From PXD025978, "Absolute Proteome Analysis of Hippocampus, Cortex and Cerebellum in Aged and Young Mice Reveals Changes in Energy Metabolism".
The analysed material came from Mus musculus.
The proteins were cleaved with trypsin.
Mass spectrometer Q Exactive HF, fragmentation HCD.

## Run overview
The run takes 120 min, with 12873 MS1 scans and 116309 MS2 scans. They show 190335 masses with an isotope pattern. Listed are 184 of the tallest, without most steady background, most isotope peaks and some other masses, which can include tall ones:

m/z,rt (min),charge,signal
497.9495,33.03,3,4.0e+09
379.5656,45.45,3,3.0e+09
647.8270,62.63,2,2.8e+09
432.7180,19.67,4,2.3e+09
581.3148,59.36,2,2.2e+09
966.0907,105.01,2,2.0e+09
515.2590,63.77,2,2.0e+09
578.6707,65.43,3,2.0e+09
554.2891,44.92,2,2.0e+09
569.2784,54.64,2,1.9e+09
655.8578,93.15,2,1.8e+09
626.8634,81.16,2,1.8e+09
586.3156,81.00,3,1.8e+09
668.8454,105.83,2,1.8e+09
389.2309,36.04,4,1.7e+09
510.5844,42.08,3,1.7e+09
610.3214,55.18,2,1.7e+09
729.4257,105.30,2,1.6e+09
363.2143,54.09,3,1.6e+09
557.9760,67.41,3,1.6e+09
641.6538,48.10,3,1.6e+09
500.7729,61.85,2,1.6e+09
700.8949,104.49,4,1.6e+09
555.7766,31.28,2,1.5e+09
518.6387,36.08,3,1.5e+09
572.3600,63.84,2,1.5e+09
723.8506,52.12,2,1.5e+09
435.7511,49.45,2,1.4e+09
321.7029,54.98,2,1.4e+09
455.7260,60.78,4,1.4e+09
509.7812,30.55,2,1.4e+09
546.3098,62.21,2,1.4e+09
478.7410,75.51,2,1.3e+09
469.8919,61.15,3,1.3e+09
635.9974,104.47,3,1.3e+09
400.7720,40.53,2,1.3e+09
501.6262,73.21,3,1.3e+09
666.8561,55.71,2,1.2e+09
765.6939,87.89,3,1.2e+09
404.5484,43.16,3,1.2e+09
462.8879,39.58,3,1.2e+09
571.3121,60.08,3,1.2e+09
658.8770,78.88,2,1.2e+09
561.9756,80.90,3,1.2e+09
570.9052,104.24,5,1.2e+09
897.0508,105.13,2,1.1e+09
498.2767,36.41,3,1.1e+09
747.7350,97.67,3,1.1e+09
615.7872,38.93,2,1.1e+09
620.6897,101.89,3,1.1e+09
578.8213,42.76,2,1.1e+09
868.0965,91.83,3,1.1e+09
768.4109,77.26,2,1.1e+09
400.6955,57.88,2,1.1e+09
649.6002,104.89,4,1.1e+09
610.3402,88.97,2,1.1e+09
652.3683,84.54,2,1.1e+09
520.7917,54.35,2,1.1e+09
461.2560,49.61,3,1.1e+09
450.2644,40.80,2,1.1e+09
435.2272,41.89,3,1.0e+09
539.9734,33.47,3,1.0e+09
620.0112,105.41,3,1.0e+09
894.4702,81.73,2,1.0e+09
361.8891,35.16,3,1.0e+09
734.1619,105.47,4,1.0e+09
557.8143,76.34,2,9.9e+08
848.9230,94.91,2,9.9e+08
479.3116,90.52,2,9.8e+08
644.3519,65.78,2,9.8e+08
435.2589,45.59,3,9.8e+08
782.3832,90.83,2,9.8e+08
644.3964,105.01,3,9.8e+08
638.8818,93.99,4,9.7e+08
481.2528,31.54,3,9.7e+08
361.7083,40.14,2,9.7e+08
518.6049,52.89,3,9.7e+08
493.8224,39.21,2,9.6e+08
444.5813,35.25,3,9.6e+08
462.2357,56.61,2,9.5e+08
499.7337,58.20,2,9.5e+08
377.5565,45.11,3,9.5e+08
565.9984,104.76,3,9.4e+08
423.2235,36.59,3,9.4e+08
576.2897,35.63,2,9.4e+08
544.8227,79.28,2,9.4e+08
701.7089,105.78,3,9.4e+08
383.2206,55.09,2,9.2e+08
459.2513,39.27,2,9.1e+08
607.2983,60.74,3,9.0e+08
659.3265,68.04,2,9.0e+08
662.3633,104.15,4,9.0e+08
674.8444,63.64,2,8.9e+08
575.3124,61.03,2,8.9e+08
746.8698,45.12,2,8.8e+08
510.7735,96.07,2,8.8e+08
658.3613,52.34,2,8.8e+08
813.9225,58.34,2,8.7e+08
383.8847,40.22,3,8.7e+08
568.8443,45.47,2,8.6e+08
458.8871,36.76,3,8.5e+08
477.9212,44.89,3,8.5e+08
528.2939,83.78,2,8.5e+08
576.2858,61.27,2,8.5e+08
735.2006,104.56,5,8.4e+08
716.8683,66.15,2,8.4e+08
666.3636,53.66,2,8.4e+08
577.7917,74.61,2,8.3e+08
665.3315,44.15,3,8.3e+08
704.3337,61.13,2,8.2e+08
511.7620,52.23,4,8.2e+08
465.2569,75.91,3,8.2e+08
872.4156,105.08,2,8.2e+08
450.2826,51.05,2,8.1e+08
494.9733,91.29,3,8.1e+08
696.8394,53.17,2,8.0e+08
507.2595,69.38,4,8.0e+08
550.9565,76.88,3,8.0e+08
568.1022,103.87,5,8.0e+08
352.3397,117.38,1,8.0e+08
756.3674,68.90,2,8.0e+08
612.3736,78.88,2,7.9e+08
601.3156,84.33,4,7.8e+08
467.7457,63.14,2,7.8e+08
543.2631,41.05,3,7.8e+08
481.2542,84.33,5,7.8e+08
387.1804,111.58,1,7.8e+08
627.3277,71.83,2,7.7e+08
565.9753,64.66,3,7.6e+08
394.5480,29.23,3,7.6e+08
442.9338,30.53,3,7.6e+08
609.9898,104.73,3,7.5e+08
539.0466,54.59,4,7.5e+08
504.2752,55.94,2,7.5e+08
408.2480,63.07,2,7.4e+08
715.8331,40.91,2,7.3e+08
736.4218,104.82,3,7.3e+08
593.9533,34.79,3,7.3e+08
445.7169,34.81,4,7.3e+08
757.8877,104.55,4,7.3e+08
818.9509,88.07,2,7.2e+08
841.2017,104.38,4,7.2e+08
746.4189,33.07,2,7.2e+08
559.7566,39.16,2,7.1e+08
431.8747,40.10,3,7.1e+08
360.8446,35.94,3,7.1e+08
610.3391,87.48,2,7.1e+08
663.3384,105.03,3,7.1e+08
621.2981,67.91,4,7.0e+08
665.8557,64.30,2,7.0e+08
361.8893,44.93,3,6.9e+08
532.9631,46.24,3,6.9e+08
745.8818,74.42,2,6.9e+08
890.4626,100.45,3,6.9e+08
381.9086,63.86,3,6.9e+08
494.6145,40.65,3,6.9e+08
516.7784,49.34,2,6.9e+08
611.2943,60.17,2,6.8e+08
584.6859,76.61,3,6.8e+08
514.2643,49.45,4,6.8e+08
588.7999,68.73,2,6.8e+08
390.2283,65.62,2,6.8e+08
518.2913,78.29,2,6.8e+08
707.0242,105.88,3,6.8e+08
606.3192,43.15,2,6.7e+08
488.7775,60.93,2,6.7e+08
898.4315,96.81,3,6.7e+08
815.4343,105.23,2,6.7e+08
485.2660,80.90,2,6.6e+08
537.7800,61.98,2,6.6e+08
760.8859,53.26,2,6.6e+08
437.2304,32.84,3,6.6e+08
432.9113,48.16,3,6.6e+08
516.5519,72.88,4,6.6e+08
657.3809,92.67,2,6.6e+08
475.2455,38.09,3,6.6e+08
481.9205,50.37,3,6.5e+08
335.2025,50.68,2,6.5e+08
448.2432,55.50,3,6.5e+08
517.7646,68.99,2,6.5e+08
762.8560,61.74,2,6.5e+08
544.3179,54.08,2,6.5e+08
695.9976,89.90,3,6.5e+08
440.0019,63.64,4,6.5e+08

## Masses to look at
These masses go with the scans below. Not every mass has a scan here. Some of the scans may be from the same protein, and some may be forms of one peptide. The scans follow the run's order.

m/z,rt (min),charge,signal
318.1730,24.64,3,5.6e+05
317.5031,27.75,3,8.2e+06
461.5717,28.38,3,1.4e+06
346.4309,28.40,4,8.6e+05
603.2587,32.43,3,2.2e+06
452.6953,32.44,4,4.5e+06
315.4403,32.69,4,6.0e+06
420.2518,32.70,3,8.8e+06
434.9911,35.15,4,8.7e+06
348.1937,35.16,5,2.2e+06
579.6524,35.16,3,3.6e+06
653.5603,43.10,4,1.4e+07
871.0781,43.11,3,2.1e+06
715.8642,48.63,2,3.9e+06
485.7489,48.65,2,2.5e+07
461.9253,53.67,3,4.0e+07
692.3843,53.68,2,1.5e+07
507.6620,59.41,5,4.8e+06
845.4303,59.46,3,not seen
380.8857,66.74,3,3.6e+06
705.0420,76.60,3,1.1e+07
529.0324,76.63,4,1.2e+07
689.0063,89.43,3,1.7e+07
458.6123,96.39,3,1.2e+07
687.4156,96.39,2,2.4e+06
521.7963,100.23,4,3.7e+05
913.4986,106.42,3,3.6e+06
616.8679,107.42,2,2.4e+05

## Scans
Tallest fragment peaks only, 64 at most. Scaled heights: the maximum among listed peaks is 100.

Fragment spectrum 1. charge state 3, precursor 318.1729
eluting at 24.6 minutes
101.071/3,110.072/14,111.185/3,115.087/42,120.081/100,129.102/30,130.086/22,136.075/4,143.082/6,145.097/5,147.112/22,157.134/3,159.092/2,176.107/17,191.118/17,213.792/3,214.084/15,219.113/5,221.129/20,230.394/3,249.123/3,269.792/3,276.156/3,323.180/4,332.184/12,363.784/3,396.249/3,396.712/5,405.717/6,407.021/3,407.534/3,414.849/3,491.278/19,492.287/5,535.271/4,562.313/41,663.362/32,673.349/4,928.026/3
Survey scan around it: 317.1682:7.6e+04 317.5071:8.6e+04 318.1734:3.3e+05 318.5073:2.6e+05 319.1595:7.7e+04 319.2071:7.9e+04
Peptide candidates:
1) AAFTAGRMK [99%]
Protein: Enolase-phosphatase E1 (Enoph1, Q8BGB7)
Peak assignments: imm. F at 120.081, a2 at 115.087, y5 at 562.313, y6 at 663.362, y1-H2O at 129.102, y1 at 147.112, y1-NH3 at 130.086, int FT-CO at 221.129, y4 at 491.278, int AF-CO at 191.118, y6++ at 332.184, b2 at 143.082, y7++ at 405.717, y7-H2O++ at 396.712, int AF at 219.113, y6-H2O++ at 323.180, int FT at 249.123

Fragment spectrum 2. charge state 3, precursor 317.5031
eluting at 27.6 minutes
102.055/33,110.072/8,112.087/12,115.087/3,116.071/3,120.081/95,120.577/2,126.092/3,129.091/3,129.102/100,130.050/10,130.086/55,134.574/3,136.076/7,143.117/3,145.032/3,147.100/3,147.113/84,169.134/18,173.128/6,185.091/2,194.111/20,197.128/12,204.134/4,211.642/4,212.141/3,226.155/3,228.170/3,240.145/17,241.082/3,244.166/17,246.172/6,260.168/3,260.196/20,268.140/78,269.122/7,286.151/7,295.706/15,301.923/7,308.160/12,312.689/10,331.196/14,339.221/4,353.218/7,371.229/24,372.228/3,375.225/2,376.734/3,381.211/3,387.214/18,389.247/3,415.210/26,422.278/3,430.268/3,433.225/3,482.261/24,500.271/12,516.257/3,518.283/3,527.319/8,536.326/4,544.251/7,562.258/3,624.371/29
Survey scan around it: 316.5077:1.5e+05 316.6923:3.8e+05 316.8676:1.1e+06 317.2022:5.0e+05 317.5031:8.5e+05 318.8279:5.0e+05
Peptide candidates:
1) ERFEEIK [99%]
Protein: Calcium-dependent secretion activator 1 (Cadps, Q80TJ1) (or a close relative)
Peak assignments: y1-H2O at 129.102, imm. F at 120.081, y1 at 147.113, b2-H2O at 268.140, y1-NH3 at 130.086, a1 at 102.055, b3-H2O at 415.210, y3-H2O at 371.229, y2 at 260.196, imm. R-NH3 at 112.087, y4-H2O at 500.271, b4-H2O at 544.251, b2 at 286.151, b2-NH3 at 269.122, b4 at 562.258, b2-H2O++ at 134.574, y3 at 389.247, b3 at 433.225, y4 at 518.283

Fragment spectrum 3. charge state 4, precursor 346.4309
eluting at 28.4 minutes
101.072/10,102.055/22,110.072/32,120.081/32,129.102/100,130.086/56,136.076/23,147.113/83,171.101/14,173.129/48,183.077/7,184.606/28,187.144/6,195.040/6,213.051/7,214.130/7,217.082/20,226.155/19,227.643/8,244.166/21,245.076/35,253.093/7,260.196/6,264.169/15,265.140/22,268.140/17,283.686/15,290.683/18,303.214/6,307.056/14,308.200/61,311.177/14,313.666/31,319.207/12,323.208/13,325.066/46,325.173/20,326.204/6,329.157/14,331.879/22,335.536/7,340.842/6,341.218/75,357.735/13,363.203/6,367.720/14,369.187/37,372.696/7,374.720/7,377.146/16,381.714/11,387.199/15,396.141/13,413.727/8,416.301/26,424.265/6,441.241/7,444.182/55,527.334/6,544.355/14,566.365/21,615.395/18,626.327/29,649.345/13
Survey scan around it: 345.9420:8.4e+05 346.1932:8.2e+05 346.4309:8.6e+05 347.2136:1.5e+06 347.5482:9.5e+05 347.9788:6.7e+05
Peptide candidates:
1) GRDDITVHDNIK [99%]
Protein: Glycoprotein endo-alpha-1,2-mannosidase-like protein (Maneal, Q6P1J0)
Peak assignments: y1-H2O at 129.102, y1 at 147.113, y1-NH3 at 130.086, b4 at 444.182, imm. H at 110.072, y5++ at 313.666, y5 at 626.327, b3 at 329.157, y7++ at 413.727, b2 at 214.130, y2 at 260.196, y6++ at 363.203

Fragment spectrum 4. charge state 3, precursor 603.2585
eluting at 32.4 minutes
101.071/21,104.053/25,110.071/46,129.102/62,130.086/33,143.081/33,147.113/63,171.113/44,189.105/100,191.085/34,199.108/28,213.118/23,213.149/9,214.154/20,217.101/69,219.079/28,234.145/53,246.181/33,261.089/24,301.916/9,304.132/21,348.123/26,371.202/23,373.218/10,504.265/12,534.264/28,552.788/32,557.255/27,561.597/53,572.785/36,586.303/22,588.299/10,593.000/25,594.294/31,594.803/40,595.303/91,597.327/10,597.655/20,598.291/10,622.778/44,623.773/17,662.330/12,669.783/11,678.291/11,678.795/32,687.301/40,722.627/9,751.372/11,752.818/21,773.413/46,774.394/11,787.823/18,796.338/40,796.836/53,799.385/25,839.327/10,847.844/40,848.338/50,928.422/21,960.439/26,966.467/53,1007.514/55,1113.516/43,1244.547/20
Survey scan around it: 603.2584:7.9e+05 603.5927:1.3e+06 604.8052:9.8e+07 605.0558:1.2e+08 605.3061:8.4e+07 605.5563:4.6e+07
Peptide candidates:
1) LCSMEMGQEHQYHSK [99%]
Protein: Calcium-dependent secretion activator 1 (Cadps, Q80TJ1)
Peak assignments: a2 at 189.105, b2 at 217.101, y1 at 147.113, y1-H2O at 129.102, y13++ M+1 at 796.836, y2 at 234.145, imm. H at 110.071, y10++ at 622.778, y9 at 1113.516, y14++ at 847.844, y11++ at 687.301, y13++ at 796.338, int SM-CO at 191.085, y1-NH3 at 130.086, y11-NH3++ at 678.795, int SM at 219.079, y4 at 534.264, y9++ at 557.255, int SME at 348.123, imm. M at 104.053, y6 at 799.385, int ME at 261.089, y3 at 371.202, b3 at 304.132, y12++ at 752.818, y7 at 928.422, imm. Q at 101.071, y10 at 1244.547, b13++ at 787.823, y5 at 662.330, y11-H2O++ at 678.291, y14-NH3++ at 839.327

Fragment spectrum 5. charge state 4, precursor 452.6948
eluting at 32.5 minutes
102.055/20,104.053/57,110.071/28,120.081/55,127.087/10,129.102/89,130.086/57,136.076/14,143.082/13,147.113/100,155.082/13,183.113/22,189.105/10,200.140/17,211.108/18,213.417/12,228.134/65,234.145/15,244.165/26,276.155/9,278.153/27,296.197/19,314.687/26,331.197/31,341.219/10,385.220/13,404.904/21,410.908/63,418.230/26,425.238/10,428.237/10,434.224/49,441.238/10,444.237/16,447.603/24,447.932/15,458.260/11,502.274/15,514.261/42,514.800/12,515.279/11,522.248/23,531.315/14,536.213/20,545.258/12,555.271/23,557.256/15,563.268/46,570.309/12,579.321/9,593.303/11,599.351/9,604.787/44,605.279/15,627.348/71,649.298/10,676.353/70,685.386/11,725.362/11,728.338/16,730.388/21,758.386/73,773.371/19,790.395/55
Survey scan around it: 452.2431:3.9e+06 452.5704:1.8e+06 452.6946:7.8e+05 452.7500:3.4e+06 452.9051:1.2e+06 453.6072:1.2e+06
The same neutral mass as scan 4, at another charge and at about the same time. Shared peaks include that scan's y1, y2 and y9++.
Peptide candidates:
1) LCSMEMGQEHQYHSK [60%]
2) none of these [40%]
Protein: Calcium-dependent secretion activator 1 (Cadps, Q80TJ1), if the peptide is right
Peak assignments: y1 at 147.113, y1-H2O at 129.102, y1-NH3 at 130.086, imm. M at 104.053, imm. H at 110.071, imm. E at 102.055, y2 at 234.145, y9++ at 557.256, imm. Y at 136.076, a2 at 189.105

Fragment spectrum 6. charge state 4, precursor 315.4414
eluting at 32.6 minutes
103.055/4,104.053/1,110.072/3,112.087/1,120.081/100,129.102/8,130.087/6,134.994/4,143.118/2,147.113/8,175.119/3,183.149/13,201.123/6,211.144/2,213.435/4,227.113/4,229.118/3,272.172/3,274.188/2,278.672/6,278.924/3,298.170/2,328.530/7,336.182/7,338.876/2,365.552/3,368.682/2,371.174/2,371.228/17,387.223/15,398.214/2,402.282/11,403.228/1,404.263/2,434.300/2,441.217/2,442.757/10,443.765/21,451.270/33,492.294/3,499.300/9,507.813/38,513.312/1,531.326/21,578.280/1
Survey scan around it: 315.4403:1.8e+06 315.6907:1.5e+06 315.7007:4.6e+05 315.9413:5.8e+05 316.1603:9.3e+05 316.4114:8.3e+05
Peptide candidates:
1) FPINRNLTRK [95%]
Protein: DCC-interacting protein 13-alpha (Appl1, Q8K3H0)
Peak assignments: imm. F at 120.081, y8++ at 507.813, y7++ at 451.270, y9+++ at 371.228, int PI-CO at 183.149, y7-NH3++ at 442.757, y8-NH3++ at 499.300, y1-H2O at 129.102, y1 at 147.113, y9++++ at 278.672, y1-NH3 at 130.087, y9++++ M+1 at 278.924, y3 at 404.263, y8+++ at 338.876, int PI at 211.144, imm. R-NH3 at 112.087

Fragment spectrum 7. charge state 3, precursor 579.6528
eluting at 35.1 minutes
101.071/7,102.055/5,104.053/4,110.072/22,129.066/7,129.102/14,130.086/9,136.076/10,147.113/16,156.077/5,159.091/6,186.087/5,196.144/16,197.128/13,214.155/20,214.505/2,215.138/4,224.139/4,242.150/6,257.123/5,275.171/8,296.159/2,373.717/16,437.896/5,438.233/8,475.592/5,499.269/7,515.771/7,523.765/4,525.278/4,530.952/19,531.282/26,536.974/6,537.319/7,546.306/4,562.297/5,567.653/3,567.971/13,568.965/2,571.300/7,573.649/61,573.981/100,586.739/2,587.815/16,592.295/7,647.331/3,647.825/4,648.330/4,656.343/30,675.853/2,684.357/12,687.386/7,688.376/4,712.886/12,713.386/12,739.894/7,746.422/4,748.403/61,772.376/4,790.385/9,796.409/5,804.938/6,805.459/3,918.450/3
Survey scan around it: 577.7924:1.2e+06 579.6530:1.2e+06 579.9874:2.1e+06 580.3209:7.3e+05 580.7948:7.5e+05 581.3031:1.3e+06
Peptide candidates:
1) QIALHAELDRRASEK [99%]
Protein: DCC-interacting protein 13-alpha (Appl1, Q8K3H0)
Peak assignments: precursor-NH3+++ at 573.981, precursor-H2O+++ at 573.649, y13++ at 748.403, y11++ at 656.343, imm. H at 110.072, a2 at 214.155, y10++ at 587.815, y6++ at 373.717, y1 at 147.113, y1-H2O at 129.102, y12++ M+1 at 713.386, y12++ at 712.886, y1-NH3 at 130.086, y13+++ at 499.269, y13-NH3++ at 739.894, a1 at 101.071, y14++ at 804.938, b2 at 242.150, imm. E at 102.055, y12+++ at 475.592, y11-NH3++ M+1 at 648.330, y11-NH3++ at 647.825, b2-H2O at 224.139, b5-NH3 at 546.306, y6 at 746.422, y11-H2O++ at 647.331, b3-NH3 at 296.159

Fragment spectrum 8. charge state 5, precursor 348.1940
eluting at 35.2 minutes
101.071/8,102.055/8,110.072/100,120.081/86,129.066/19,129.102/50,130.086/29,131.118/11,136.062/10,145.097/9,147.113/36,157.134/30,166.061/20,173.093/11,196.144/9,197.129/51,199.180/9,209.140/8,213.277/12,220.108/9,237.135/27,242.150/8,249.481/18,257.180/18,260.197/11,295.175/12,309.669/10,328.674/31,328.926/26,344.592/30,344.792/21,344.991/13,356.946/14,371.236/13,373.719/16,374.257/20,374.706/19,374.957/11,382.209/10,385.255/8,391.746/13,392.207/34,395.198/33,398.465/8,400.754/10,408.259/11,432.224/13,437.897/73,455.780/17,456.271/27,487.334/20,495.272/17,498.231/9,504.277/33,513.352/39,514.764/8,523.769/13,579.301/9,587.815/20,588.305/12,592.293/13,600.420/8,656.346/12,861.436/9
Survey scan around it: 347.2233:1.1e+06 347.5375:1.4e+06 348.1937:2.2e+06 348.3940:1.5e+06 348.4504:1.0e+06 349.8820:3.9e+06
Same neutral mass as scan 7, at another charge and at about the same time. Shared peaks include scan 7's b2, y1, y6++, y10++ and y11++.
Peptide candidates:
1) QIALHAELDRRASEK [90%]
Protein: DCC-interacting protein 13-alpha (Appl1, Q8K3H0)
Peak assignments: imm. H at 110.072, y11+++ at 437.897, y1-H2O at 129.102, y1 at 147.113, y10+++ at 392.207, precursor-H2O^5 at 344.592, y1-NH3 at 130.086, precursor-NH3^5 at 344.792, y10++ at 587.815, y6+++ at 249.481, y6++ at 373.719, precursor-NH3^5 M+1 at 344.991, y11++ at 656.346, b3-H2O at 295.175, y3-H2O++ at 173.093, b4-H2O at 408.259, b7++ at 382.209, y10-NH3++ at 579.301, b2 at 242.150, imm. E at 102.055, a1 at 101.071

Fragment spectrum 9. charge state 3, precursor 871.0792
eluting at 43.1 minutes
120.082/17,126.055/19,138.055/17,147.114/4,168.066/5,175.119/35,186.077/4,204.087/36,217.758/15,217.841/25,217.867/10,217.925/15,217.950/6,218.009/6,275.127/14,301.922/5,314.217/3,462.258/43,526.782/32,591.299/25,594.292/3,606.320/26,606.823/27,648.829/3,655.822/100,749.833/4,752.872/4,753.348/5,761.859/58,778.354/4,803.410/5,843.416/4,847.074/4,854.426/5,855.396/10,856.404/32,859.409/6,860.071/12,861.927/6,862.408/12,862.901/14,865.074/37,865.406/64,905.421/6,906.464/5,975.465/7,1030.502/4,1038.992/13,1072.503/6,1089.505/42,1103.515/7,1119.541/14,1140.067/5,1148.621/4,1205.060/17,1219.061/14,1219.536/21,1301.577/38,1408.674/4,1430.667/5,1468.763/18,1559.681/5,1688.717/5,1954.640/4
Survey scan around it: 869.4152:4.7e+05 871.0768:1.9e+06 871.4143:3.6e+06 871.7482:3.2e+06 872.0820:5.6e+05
Peptide candidates:
1) FNQQQRTGEPDEEEGTFRSSIR [90%]
Protein: Phospholemman (Fxyd1, Q9Z239)
Peak assignments: y11++ at 655.822, precursor-NH3+++ at 865.406, y13++ at 761.859, y4 at 462.258, b9 at 1089.505, b11 at 1301.577, precursor-H2O+++ at 865.074, y1 at 175.119, y9++ at 526.782, y10++ at 591.299, imm. F at 120.082, b21++ at 1219.061, y18-NH3++ at 1038.992, y16++ at 905.421, y8-NH3 at 906.464, b14 at 1688.717, b13 at 1559.681, y13-NH3++ at 753.348

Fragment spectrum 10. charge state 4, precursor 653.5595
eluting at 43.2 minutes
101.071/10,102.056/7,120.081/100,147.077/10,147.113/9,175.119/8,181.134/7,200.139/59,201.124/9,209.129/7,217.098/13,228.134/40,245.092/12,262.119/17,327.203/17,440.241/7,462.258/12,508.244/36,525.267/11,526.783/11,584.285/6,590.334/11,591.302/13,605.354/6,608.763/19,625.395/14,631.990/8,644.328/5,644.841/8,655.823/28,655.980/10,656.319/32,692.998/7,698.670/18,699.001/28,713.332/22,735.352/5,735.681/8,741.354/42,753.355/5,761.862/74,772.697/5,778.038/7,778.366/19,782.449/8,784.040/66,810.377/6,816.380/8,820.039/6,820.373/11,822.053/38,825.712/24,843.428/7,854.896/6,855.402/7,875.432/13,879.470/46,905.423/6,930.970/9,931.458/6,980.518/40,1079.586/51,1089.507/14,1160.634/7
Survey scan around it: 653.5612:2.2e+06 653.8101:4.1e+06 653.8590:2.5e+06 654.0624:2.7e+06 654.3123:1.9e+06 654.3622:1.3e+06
The same neutral mass as scan 9, at another charge and at about the same time. The peaks in common include that scan's b9, y1, y9++, y10++, y11++, y13++ and y16++.
Peptide candidates:
1) FNQQQRTGEPDEEEGTFRSSIR [99%]
Protein: Phospholemman (Fxyd1, Q9Z239)
Peak assignments: imm. F at 120.081, y13++ at 761.862, y20+++ at 784.040, y19+++ at 741.354, y21+++ at 822.053, y13+++ at 508.244, y11++ M+1 at 656.319, y18+++ M+1 at 699.001, y11++ at 655.823, y12++ at 713.332, y18+++ at 698.670, b2 at 262.119, b9 at 1089.507, y10++ at 591.302, b2-NH3 at 245.092, y9++ at 526.783, y17+++ at 655.980, imm. Q at 101.071, int SI at 201.124, y1 at 175.119, imm. E at 102.056, y15++ M+1 at 855.402, y15++ at 854.896, y16++ at 905.423, y13-NH3++ at 753.355

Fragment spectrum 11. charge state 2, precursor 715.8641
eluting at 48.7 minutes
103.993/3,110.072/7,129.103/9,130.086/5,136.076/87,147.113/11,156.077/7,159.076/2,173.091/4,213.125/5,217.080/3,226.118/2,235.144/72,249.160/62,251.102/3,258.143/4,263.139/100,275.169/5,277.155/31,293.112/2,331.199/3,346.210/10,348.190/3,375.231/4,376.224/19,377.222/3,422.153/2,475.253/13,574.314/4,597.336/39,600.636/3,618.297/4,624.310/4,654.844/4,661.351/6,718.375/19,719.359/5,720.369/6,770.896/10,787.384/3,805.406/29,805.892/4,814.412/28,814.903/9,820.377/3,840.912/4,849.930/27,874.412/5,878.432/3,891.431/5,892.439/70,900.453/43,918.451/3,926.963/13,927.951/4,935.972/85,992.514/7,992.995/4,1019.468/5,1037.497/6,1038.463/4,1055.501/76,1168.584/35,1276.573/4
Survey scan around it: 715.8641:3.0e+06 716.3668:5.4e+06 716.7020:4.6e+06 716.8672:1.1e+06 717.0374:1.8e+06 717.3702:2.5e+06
Peptide candidates:
1) VYIYSSGSVEAQK [99%]
Protein: Enolase-phosphatase E1 (Enoph1, Q8BGB7)
Peak assignments: b2 at 263.139, imm. Y at 136.076, y10 at 1055.501, a2 at 235.144, y9 at 892.439, int YI-CO at 249.160, y11 at 1168.584, int YI at 277.155, y8 at 805.406, b3 at 376.224, y7 at 718.375, y4 at 475.253, y1 at 147.113, y3 at 346.210, y1-H2O at 129.103, y6 at 661.351, y10-H2O at 1037.497, y1-NH3 at 130.086, y2 at 275.169, y5 at 574.314, y2-NH3 at 258.143, y10-NH3 at 1038.463, int YS at 251.102

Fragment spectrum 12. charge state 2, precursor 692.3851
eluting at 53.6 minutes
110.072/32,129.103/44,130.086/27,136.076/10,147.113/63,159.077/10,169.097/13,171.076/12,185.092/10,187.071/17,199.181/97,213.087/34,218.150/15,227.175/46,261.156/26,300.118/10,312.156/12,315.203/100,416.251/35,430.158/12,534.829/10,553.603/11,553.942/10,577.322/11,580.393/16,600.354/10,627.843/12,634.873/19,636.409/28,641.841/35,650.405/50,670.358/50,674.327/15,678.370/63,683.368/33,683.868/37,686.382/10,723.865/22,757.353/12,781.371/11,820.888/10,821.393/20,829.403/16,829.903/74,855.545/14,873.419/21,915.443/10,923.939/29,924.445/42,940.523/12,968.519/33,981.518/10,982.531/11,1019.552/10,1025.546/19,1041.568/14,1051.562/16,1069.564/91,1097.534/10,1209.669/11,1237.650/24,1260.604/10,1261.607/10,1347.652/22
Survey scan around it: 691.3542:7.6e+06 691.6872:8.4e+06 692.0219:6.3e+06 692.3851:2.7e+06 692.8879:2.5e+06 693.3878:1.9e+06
Peptide candidates:
1) DAENVGRLITPAK [99%]
Protein: Calcium-dependent secretion activator 1 (Cadps, Q80TJ1)
Peak assignments: y3 at 315.203, b10 at 1069.564, y1 at 147.113, y1-H2O at 129.103, precursor-NH3++ at 683.868, y4 at 416.251, b9 at 968.519, y1-NH3 at 130.086, b12 at 1237.650, y12++ at 634.873, b2 at 187.071, b10-H2O at 1051.562, y2 at 218.150, a10 at 1041.568, y8 at 855.545, b4 at 430.158, a9 at 940.523, y10++ at 534.829, a2 at 159.077

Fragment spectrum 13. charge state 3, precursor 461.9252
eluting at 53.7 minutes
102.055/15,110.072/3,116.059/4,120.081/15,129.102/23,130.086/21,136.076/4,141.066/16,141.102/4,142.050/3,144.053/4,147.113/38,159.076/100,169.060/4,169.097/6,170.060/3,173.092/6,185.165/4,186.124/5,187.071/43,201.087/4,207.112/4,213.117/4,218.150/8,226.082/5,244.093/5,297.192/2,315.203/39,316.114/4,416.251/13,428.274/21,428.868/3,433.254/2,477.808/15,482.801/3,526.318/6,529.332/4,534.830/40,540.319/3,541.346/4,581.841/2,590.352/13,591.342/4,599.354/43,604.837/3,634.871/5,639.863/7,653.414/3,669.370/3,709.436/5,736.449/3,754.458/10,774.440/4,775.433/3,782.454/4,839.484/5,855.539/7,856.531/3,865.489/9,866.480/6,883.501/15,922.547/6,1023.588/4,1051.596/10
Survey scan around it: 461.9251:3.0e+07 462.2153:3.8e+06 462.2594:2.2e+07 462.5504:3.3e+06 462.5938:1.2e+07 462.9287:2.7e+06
The same neutral mass as scan 12, in a different charge state and at about the same time. Recurring here: scan 12's b2, y1, y2, y3, y4, y8, y10++ and y12++.
Peptide candidates:
1) DAENVGRLITPAK [99%]
Protein: Calcium-dependent secretion activator 1 (Cadps, Q80TJ1)
Peak assignments: a2 at 159.076, y11++ at 599.354, b2 at 187.071, y10++ at 534.830, y3 at 315.203, y1 at 147.113, y1-H2O at 129.102, y1-NH3 at 130.086, y8++ at 428.274, y9++ at 477.808, imm. E at 102.055, y4 at 416.251, y11-H2O++ at 590.352, y2 at 218.150, y8 at 855.539, int PA at 169.097, int AE-CO at 173.092, y10-NH3++ at 526.318, int EN at 244.093, y12++ at 634.871, int EN-H2O at 226.082, int PA-CO at 141.102, int AE at 201.087, b2-H2O at 169.060, y5 at 529.332, b3 at 316.114, y3-H2O at 297.192

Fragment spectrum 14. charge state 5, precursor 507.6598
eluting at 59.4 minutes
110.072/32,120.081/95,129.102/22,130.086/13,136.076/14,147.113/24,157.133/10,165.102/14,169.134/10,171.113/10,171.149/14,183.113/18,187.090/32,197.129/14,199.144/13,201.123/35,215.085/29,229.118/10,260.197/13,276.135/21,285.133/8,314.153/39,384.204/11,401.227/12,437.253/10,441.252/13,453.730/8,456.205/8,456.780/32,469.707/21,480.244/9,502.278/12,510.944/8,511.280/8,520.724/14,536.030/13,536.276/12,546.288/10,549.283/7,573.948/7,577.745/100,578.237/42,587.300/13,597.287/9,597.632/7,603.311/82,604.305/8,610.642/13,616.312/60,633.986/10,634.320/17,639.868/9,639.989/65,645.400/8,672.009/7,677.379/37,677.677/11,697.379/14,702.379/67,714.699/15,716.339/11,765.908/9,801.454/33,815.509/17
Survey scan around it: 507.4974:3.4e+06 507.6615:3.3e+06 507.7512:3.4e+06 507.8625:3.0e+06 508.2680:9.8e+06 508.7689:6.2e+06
Peptide candidates:
1) EVFQIASNDHDAAINRYSRLSK [90%]
Protein: DCC-interacting protein 13-alpha (Appl1, Q8K3H0)
Peak assignments: imm. F at 120.081, y17+++ at 639.989, y16+++ at 616.312, a2 at 201.123, imm. H at 110.072, y1 at 147.113, y1-H2O at 129.102, precursor++++ at 634.320, y12++ at 697.379, imm. Y at 136.076, y15+++ at 587.300, y1-NH3 at 130.086, y18+++ at 677.677, b2 at 229.118, y11++ at 639.868, y13++ at 765.908, y13+++ M+1 at 511.280, y13+++ at 510.944, y14+++ at 549.283

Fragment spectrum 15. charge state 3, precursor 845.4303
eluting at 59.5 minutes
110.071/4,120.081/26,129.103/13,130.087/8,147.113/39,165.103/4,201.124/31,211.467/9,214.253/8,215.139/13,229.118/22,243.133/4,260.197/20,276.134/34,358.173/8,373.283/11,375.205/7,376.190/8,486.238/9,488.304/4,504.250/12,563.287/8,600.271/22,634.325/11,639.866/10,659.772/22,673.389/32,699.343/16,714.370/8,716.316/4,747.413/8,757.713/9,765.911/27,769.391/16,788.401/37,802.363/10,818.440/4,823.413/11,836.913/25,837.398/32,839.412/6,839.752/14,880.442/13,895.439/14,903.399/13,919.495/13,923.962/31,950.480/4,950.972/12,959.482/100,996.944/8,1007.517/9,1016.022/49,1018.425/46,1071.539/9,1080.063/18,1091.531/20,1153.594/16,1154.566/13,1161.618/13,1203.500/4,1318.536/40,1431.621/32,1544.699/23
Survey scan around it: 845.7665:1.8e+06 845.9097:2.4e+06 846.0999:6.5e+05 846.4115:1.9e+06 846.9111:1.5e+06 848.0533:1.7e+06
Same neutral mass as scan 14, at another charge and at about the same time. The peaks in common include that scan's b2, y1, y11++ and y13++.
Peptide candidates:
1) EVFQIASNDHDAAINRYSRLSK [90%]
Protein: DCC-interacting protein 13-alpha (Appl1, Q8K3H0)
Peak assignments: y17++ at 959.482, y18++ at 1016.022, y1 at 147.113, int FQ at 276.134, y16++ at 923.962, a2 at 201.124, y13++ at 765.911, imm. F at 120.081, b2 at 229.118, y19++ at 1080.063, y20++ at 1153.594, y20+++ at 769.391, precursor-NH3+++ at 839.752, y1-H2O at 129.103, y15++ at 880.442, b4 at 504.250, y17-NH3++ at 950.972, y14++ at 823.413, y11++ at 639.866, y18-NH3++ at 1007.517, b4-H2O at 486.238, y19-NH3++ at 1071.539, y1-NH3 at 130.087, b3 at 376.190, b3-H2O at 358.173, int VFQ at 375.205, precursor-H2O+++ at 839.412, y17-H2O++ at 950.480, imm. H at 110.071

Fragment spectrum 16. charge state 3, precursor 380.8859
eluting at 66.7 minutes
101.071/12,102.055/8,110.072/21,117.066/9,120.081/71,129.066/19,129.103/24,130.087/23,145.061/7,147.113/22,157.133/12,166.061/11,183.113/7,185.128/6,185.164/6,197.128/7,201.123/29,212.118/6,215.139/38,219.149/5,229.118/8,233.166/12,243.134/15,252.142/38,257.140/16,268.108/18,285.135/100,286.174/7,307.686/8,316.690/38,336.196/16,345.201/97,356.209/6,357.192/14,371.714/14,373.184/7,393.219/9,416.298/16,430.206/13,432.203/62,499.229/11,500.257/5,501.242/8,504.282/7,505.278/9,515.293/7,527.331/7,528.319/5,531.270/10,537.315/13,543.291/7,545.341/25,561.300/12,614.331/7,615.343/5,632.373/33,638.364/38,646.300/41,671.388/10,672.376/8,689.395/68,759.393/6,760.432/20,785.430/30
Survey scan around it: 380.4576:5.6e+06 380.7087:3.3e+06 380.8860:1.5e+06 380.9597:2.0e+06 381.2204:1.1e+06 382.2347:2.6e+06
Peptide candidates:
1) LELFTSRFK [99%]
Protein: Cohesin subunit SA-2 (Stag2, O35638)
Peak assignments: imm. F at 120.081, y5 at 638.364, a2 at 215.139, y6 at 785.430, y1-H2O at 129.103, y1-NH3 at 130.087, y1 at 147.113, b2 at 243.134, y4 at 537.315, y6++ at 393.219, y8-H2O++ at 505.278, imm. E at 102.055
Further peaks fit a co-eluting peptide: FHFVDLAGSERLK, 4+, precursor 380.46. Ions: b2 at 285.135, y3 at 416.298, b3 at 432.203, b4 at 531.270, y4 at 545.341, y5 at 632.373, b5 at 646.300, y6 at 689.395, y7 at 760.432

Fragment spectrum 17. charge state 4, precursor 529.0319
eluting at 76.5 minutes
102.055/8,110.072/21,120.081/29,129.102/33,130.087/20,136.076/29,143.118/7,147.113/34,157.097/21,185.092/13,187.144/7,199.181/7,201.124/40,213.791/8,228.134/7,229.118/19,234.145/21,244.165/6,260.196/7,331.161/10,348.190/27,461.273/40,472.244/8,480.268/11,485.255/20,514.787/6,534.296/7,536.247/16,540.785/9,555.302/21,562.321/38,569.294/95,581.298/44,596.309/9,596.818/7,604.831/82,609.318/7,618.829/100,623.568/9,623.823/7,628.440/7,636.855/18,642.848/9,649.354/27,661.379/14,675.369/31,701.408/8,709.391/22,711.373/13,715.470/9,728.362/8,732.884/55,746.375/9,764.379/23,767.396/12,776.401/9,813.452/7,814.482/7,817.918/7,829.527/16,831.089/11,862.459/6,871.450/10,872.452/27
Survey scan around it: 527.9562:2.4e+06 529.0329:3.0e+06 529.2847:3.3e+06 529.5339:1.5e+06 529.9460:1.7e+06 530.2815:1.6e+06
Peptide candidates:
1) TYRDFRLQGVLDSTLNSK [99%]
Protein: Calcium-dependent secretion activator 1 (Cadps, Q80TJ1)
Peak assignments: b10++ at 618.829, b9++ at 569.294, b12++ at 732.884, int LD-CO at 201.124, y4 at 461.273, y5 at 562.321, y1 at 147.113, y1-H2O at 129.102, b11++ at 675.369, imm. F at 120.081, imm. Y at 136.076, y3 at 348.190, y6 at 649.354, y7 at 764.379, y2 at 234.145, int GV at 157.097, y1-NH3 at 130.087, int LD at 229.118, b4 at 536.247, b13-H2O++ at 767.396, y3-NH3 at 331.161, y7-H2O at 746.375, b8++ at 540.785, b13++ at 776.401, int LN at 228.134, b14-H2O++ at 817.918

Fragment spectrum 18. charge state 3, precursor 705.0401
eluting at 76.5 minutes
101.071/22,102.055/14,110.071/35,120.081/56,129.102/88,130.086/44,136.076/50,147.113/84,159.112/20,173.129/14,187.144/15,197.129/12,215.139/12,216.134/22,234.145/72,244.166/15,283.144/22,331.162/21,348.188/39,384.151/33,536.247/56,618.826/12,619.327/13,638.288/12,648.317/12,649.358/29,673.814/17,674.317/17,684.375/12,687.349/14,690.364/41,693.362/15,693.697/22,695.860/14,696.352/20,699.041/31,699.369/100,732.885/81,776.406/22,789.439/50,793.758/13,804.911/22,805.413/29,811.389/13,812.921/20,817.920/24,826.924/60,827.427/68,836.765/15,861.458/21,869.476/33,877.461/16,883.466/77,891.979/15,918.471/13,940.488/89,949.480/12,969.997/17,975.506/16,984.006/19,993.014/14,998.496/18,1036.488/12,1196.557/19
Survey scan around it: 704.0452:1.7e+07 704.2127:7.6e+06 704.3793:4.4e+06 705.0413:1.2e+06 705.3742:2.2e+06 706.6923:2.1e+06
The same neutral mass as scan 17, at another charge and at about the same time. Shared peaks include that scan's b4, b10++, b12++, b13++, y1, y2, y3 and y6.
Peptide candidates:
1) TYRDFRLQGVLDSTLNSK [90%]
Protein: Calcium-dependent secretion activator 1 (Cadps, Q80TJ1)
Peak assignments: precursor-NH3+++ at 699.369, b16++ at 940.488, y1-H2O at 129.102, y1 at 147.113, b12++ at 732.885, b15++ at 883.466, y2 at 234.145, b14++ M+1 at 827.427, b14++ at 826.924, b4 at 536.247, imm. F at 120.081, imm. Y at 136.076, y14++ at 789.439, y1-NH3 at 130.086, y3 at 348.188, precursor-H2O+++ at 699.041, y6 at 649.358, b14-H2O++ at 817.920, b13++ at 776.406, imm. Q at 101.071, y2-H2O at 216.134, y3-NH3 at 331.162, b17++ at 984.006, y8 at 877.461, int TL-CO at 187.144, b10++ M+1 at 619.327, b10++ at 618.826, int TL-H2O at 197.129, int TL at 215.139

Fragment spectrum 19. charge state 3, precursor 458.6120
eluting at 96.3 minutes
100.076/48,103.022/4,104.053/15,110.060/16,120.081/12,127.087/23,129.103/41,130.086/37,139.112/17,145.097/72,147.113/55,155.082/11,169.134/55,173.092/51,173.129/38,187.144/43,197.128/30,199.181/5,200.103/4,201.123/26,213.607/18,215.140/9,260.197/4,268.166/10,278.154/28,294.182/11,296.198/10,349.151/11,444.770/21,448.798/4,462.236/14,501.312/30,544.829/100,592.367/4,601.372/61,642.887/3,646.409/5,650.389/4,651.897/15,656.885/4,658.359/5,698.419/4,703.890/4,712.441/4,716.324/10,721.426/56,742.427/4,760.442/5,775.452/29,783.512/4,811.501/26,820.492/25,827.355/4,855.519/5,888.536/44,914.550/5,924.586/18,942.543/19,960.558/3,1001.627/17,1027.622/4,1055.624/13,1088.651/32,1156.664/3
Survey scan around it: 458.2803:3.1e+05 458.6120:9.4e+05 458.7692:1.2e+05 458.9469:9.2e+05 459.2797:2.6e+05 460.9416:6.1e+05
Peptide candidates:
1) ATLSLLERVLMK [99%]
Protein: Calcium-dependent secretion activator 1 (Cadps, Q80TJ1) (or a close relative)
Peak assignments: y9++ at 544.829, a2 at 145.097, y10++ at 601.372, y1 at 147.113, b2 at 173.092, y7 at 888.536, int TL-CO at 187.144, y1-H2O at 129.103, int LS-CO at 173.129, y1-NH3 at 130.086, y9 at 1088.651, y8++ at 501.312, int TL-H2O at 197.128, y6 at 775.452, y2 at 278.154, int LS at 201.123, y7++ at 444.770, y8 at 1001.627, imm. M at 104.053, y11++ at 651.897, b2-H2O at 155.082, b3-H2O at 268.166, int TL at 215.140, y5 at 646.409, y10-H2O++ at 592.367, y11-H2O++ at 642.887

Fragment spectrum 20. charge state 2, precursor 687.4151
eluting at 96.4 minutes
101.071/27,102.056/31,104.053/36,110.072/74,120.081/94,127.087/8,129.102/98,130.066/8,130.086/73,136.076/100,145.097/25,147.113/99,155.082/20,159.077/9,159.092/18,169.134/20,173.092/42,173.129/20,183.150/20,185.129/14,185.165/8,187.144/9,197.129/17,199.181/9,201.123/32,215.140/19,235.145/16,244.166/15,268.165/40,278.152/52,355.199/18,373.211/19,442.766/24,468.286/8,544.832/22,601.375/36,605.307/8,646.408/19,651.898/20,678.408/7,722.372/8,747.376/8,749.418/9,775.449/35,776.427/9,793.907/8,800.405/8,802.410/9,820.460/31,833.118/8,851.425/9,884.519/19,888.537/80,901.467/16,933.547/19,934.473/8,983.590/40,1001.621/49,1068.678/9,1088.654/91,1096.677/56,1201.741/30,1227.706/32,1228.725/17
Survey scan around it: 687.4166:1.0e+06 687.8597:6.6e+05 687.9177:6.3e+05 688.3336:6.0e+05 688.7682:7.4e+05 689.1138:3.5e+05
The same neutral mass as scan 19, at another charge and at about the same time. The peaks in common include scan 19's y5, y6, y7, y8, y9, y9++, y10++ and y11++.
Peptide candidates:
1) ATLSLLERVLMK [99%]
Protein: Calcium-dependent secretion activator 1 (Cadps, Q80TJ1) (or a close relative)
Peak assignments: y1 at 147.113, y1-H2O at 129.102, y9 at 1088.654, y7 at 888.537, y1-NH3 at 130.086, b10 at 1096.677, y2 at 278.152, y8 at 1001.621, b2 at 173.092, b3-H2O at 268.165, b9 at 983.590, y10++ at 601.375, imm. M at 104.053, y6 at 775.449, b11 at 1227.706, int LS at 201.123, imm. E at 102.056, y10 at 1201.741, a2 at 145.097, b8++ at 442.766, y9++ at 544.832, y11++ at 651.898, b2-H2O at 155.082, int LS-CO at 173.129, b8 at 884.519, b4 at 373.211, int TL at 215.140, y5 at 646.408, b4-H2O at 355.199, int TL-H2O at 197.129, int TL-CO at 187.144, a10 at 1068.678, b5-H2O at 468.286, precursor-H2O++ at 678.408

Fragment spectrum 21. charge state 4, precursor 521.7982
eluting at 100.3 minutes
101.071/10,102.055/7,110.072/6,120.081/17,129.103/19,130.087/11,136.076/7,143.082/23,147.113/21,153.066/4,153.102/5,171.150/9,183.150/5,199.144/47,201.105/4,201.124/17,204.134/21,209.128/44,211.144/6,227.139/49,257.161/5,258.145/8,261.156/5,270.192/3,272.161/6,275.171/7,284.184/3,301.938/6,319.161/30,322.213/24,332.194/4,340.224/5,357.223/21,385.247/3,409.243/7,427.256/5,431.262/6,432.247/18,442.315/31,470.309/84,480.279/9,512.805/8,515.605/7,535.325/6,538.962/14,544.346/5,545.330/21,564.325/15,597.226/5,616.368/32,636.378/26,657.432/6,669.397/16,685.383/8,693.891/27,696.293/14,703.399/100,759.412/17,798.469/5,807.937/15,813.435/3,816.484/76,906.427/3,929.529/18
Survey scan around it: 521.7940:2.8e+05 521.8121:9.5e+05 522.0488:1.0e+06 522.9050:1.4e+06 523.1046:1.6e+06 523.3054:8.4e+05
Peptide candidates:
1) RLSLPMDIRLPQEFLQK [99%]
Protein: Cyclin-dependent kinase 18 (Cdk18, Q04899)
Peak assignments: b4 at 470.309, a4 at 442.315, y11++ at 693.891, y10++ at 636.378, y1 at 147.113, b3 at 357.223, y1-H2O at 129.103, y12++ at 759.412, imm. F at 120.081, y13++ at 807.937, y13+++ at 538.962, y1-NH3 at 130.087, imm. Q at 101.071, y2-NH3 at 258.145, y11-NH3++ at 685.383, y2 at 275.171, imm. E at 102.055, y4 at 535.325, y2-H2O at 257.161, b2 at 270.192, b5++ at 284.184, b7 at 813.435

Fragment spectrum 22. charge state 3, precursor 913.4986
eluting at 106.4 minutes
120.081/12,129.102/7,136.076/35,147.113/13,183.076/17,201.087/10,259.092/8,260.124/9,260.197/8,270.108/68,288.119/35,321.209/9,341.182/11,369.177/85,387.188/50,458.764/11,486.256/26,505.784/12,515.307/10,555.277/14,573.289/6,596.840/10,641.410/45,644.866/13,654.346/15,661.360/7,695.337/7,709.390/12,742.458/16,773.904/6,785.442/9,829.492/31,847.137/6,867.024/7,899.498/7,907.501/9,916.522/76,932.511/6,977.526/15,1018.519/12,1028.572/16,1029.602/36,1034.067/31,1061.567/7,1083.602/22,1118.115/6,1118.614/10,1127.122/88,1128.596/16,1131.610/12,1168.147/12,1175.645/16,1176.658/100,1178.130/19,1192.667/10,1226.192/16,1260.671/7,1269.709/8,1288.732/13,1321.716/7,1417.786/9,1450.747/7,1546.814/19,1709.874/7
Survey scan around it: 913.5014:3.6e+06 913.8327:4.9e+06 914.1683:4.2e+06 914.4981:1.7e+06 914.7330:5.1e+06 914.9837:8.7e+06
Peptide candidates:
1) (ac)-SASVVSVISRFLEEYLSSTPQRLK [99%]
Protein: Dolichyl-diphosphooligosaccharide--protein glycosyltransferase subunit DAD1 (Dad1, P61804)
Peak assignments: y20++ at 1176.658, y19++ at 1127.122, b4-H2O at 369.177, y8 at 916.522, b3-H2O at 270.108, b4 at 387.188, y5 at 641.410, y9 at 1029.602, b3 at 288.119, imm. Y at 136.076, y7 at 829.492, y17++ at 1034.067, b5 at 486.256, y18++ at 1083.602, b14 at 1546.814, b2-H2O at 183.076, y6 at 742.458, y21++ at 1226.192, b11 at 1175.645, b10 at 1028.572, b7-H2O at 654.346, y16++ at 977.526, b6-H2O at 555.277, b12 at 1288.732, y1 at 147.113, b12++ at 644.866, imm. F at 120.081, b10-H2O++ at 505.784, y20-NH3++ at 1168.147, b13++ at 709.390, y8++ at 458.764, b2 at 201.087, y9++ at 515.307, y10 at 1192.667, y10++ at 596.840, y19-NH3++ at 1118.614, b13 at 1417.786, y5++ at 321.209, b8 at 785.442, a3 at 260.124, precursor-H2O+++ at 907.501, y2 at 260.197, int EE at 259.092, y22++ at 1269.709, y11++ at 661.360, y11 at 1321.716, y1-H2O at 129.102, b15 at 1709.874, y8-NH3 at 899.498, y12 at 1450.747, b6 at 573.289, b14++ at 773.904, y19-H2O++ at 1118.115

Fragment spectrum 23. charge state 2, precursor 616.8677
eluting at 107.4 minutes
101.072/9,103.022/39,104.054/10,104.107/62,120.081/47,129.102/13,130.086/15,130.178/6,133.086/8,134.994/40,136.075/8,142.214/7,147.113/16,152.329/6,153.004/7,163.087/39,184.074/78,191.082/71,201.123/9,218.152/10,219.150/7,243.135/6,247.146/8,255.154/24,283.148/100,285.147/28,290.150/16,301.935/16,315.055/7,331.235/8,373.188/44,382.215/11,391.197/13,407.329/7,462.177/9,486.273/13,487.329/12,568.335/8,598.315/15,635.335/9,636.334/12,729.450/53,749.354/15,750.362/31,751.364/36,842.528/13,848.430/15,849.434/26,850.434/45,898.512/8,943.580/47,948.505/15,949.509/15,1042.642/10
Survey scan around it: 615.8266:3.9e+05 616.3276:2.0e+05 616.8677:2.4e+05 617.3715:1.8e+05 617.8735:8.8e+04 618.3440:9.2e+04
Peptide candidates:
1) (carb)-FVTILEGVLAK [90%]
Protein: Calcium-dependent secretion activator 1 (Cadps, Q80TJ1)
Peak assignments: b1 at 191.082, y7 at 729.450, imm. F at 120.081, y9 at 943.580, b3-H2O at 373.188, a1 at 163.087, b2 at 290.150, y1 at 147.113, y1-NH3 at 130.086, b4-H2O at 486.273, y8 at 842.528, y1-H2O at 129.102, b3 at 391.197, y5 at 487.329, y10 at 1042.642, y2 at 218.152, y2-NH3 at 201.123, y3 at 331.235

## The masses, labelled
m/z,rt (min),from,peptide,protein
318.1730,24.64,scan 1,AAFTAGRMK,Enoph1
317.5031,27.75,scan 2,ERFEEIK,Cadps (or a close relative)
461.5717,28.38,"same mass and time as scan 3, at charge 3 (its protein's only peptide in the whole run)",GRDDITVHDNIK,Maneal (rests on one peptide)
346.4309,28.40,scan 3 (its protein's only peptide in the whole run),GRDDITVHDNIK,Maneal (rests on one peptide)
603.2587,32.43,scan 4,LCSMEMGQEHQYHSK,Cadps
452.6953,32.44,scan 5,LCSMEMGQEHQYHSK (uncertain),"Cadps, if the peptide is right"
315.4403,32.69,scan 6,FPINRNLTRK,Appl1
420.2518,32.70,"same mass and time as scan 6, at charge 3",FPINRNLTRK,Appl1
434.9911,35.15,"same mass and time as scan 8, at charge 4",QIALHAELDRRASEK,Appl1
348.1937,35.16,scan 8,QIALHAELDRRASEK,Appl1
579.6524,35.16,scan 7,QIALHAELDRRASEK,Appl1
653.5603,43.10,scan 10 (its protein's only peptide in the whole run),FNQQQRTGEPDEEEGTFRSSIR,Fxyd1 (rests on one peptide)
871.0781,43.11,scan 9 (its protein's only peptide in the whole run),FNQQQRTGEPDEEEGTFRSSIR,Fxyd1 (rests on one peptide)
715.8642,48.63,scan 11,VYIYSSGSVEAQK,Enoph1
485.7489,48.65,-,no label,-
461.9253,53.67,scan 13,DAENVGRLITPAK,Cadps
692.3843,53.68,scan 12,DAENVGRLITPAK,Cadps
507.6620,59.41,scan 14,EVFQIASNDHDAAINRYSRLSK,Appl1
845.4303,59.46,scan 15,EVFQIASNDHDAAINRYSRLSK,Appl1
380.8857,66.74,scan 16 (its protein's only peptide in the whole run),LELFTSRFK,Stag2 (rests on one peptide)
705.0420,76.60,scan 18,TYRDFRLQGVLDSTLNSK,Cadps
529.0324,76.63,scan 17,TYRDFRLQGVLDSTLNSK,Cadps
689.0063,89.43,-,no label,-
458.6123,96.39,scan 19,ATLSLLERVLMK,Cadps (or a close relative)
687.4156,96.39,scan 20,ATLSLLERVLMK,Cadps (or a close relative)
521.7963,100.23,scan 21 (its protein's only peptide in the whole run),RLSLPMDIRLPQEFLQK,Cdk18 (rests on one peptide)
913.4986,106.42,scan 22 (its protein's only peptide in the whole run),(ac)-SASVVSVISRFLEEYLSSTPQRLK,Dad1 (rests on one peptide)
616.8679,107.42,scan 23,(carb)-FVTILEGVLAK,Cadps

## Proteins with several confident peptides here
- Scans 1 and 11: 2 peptides of Enolase-phosphatase E1 (Enoph1, Q8BGB7). These scans cover residues 117-125 and 146-158 of its 257 residues.
- Scans 2, 4, 12, 13, 17, 18, 19, 20 and 23: 6 peptides of Calcium-dependent secretion activator 1 (Cadps, Q80TJ1). These scans cover residues 779-785, 814-825, 867-879, 1153-1167, 1187-1197 and 1298-1315 of its 1355 residues. 2 of the peptides could also come from a close relative. Scan 5 may belong here too.
- Scans 6, 7, 8, 14 and 15: 3 peptides of DCC-interacting protein 13-alpha (Appl1, Q8K3H0). These scans cover residues 131-152, 271-280 and 623-637 of its 707 residues.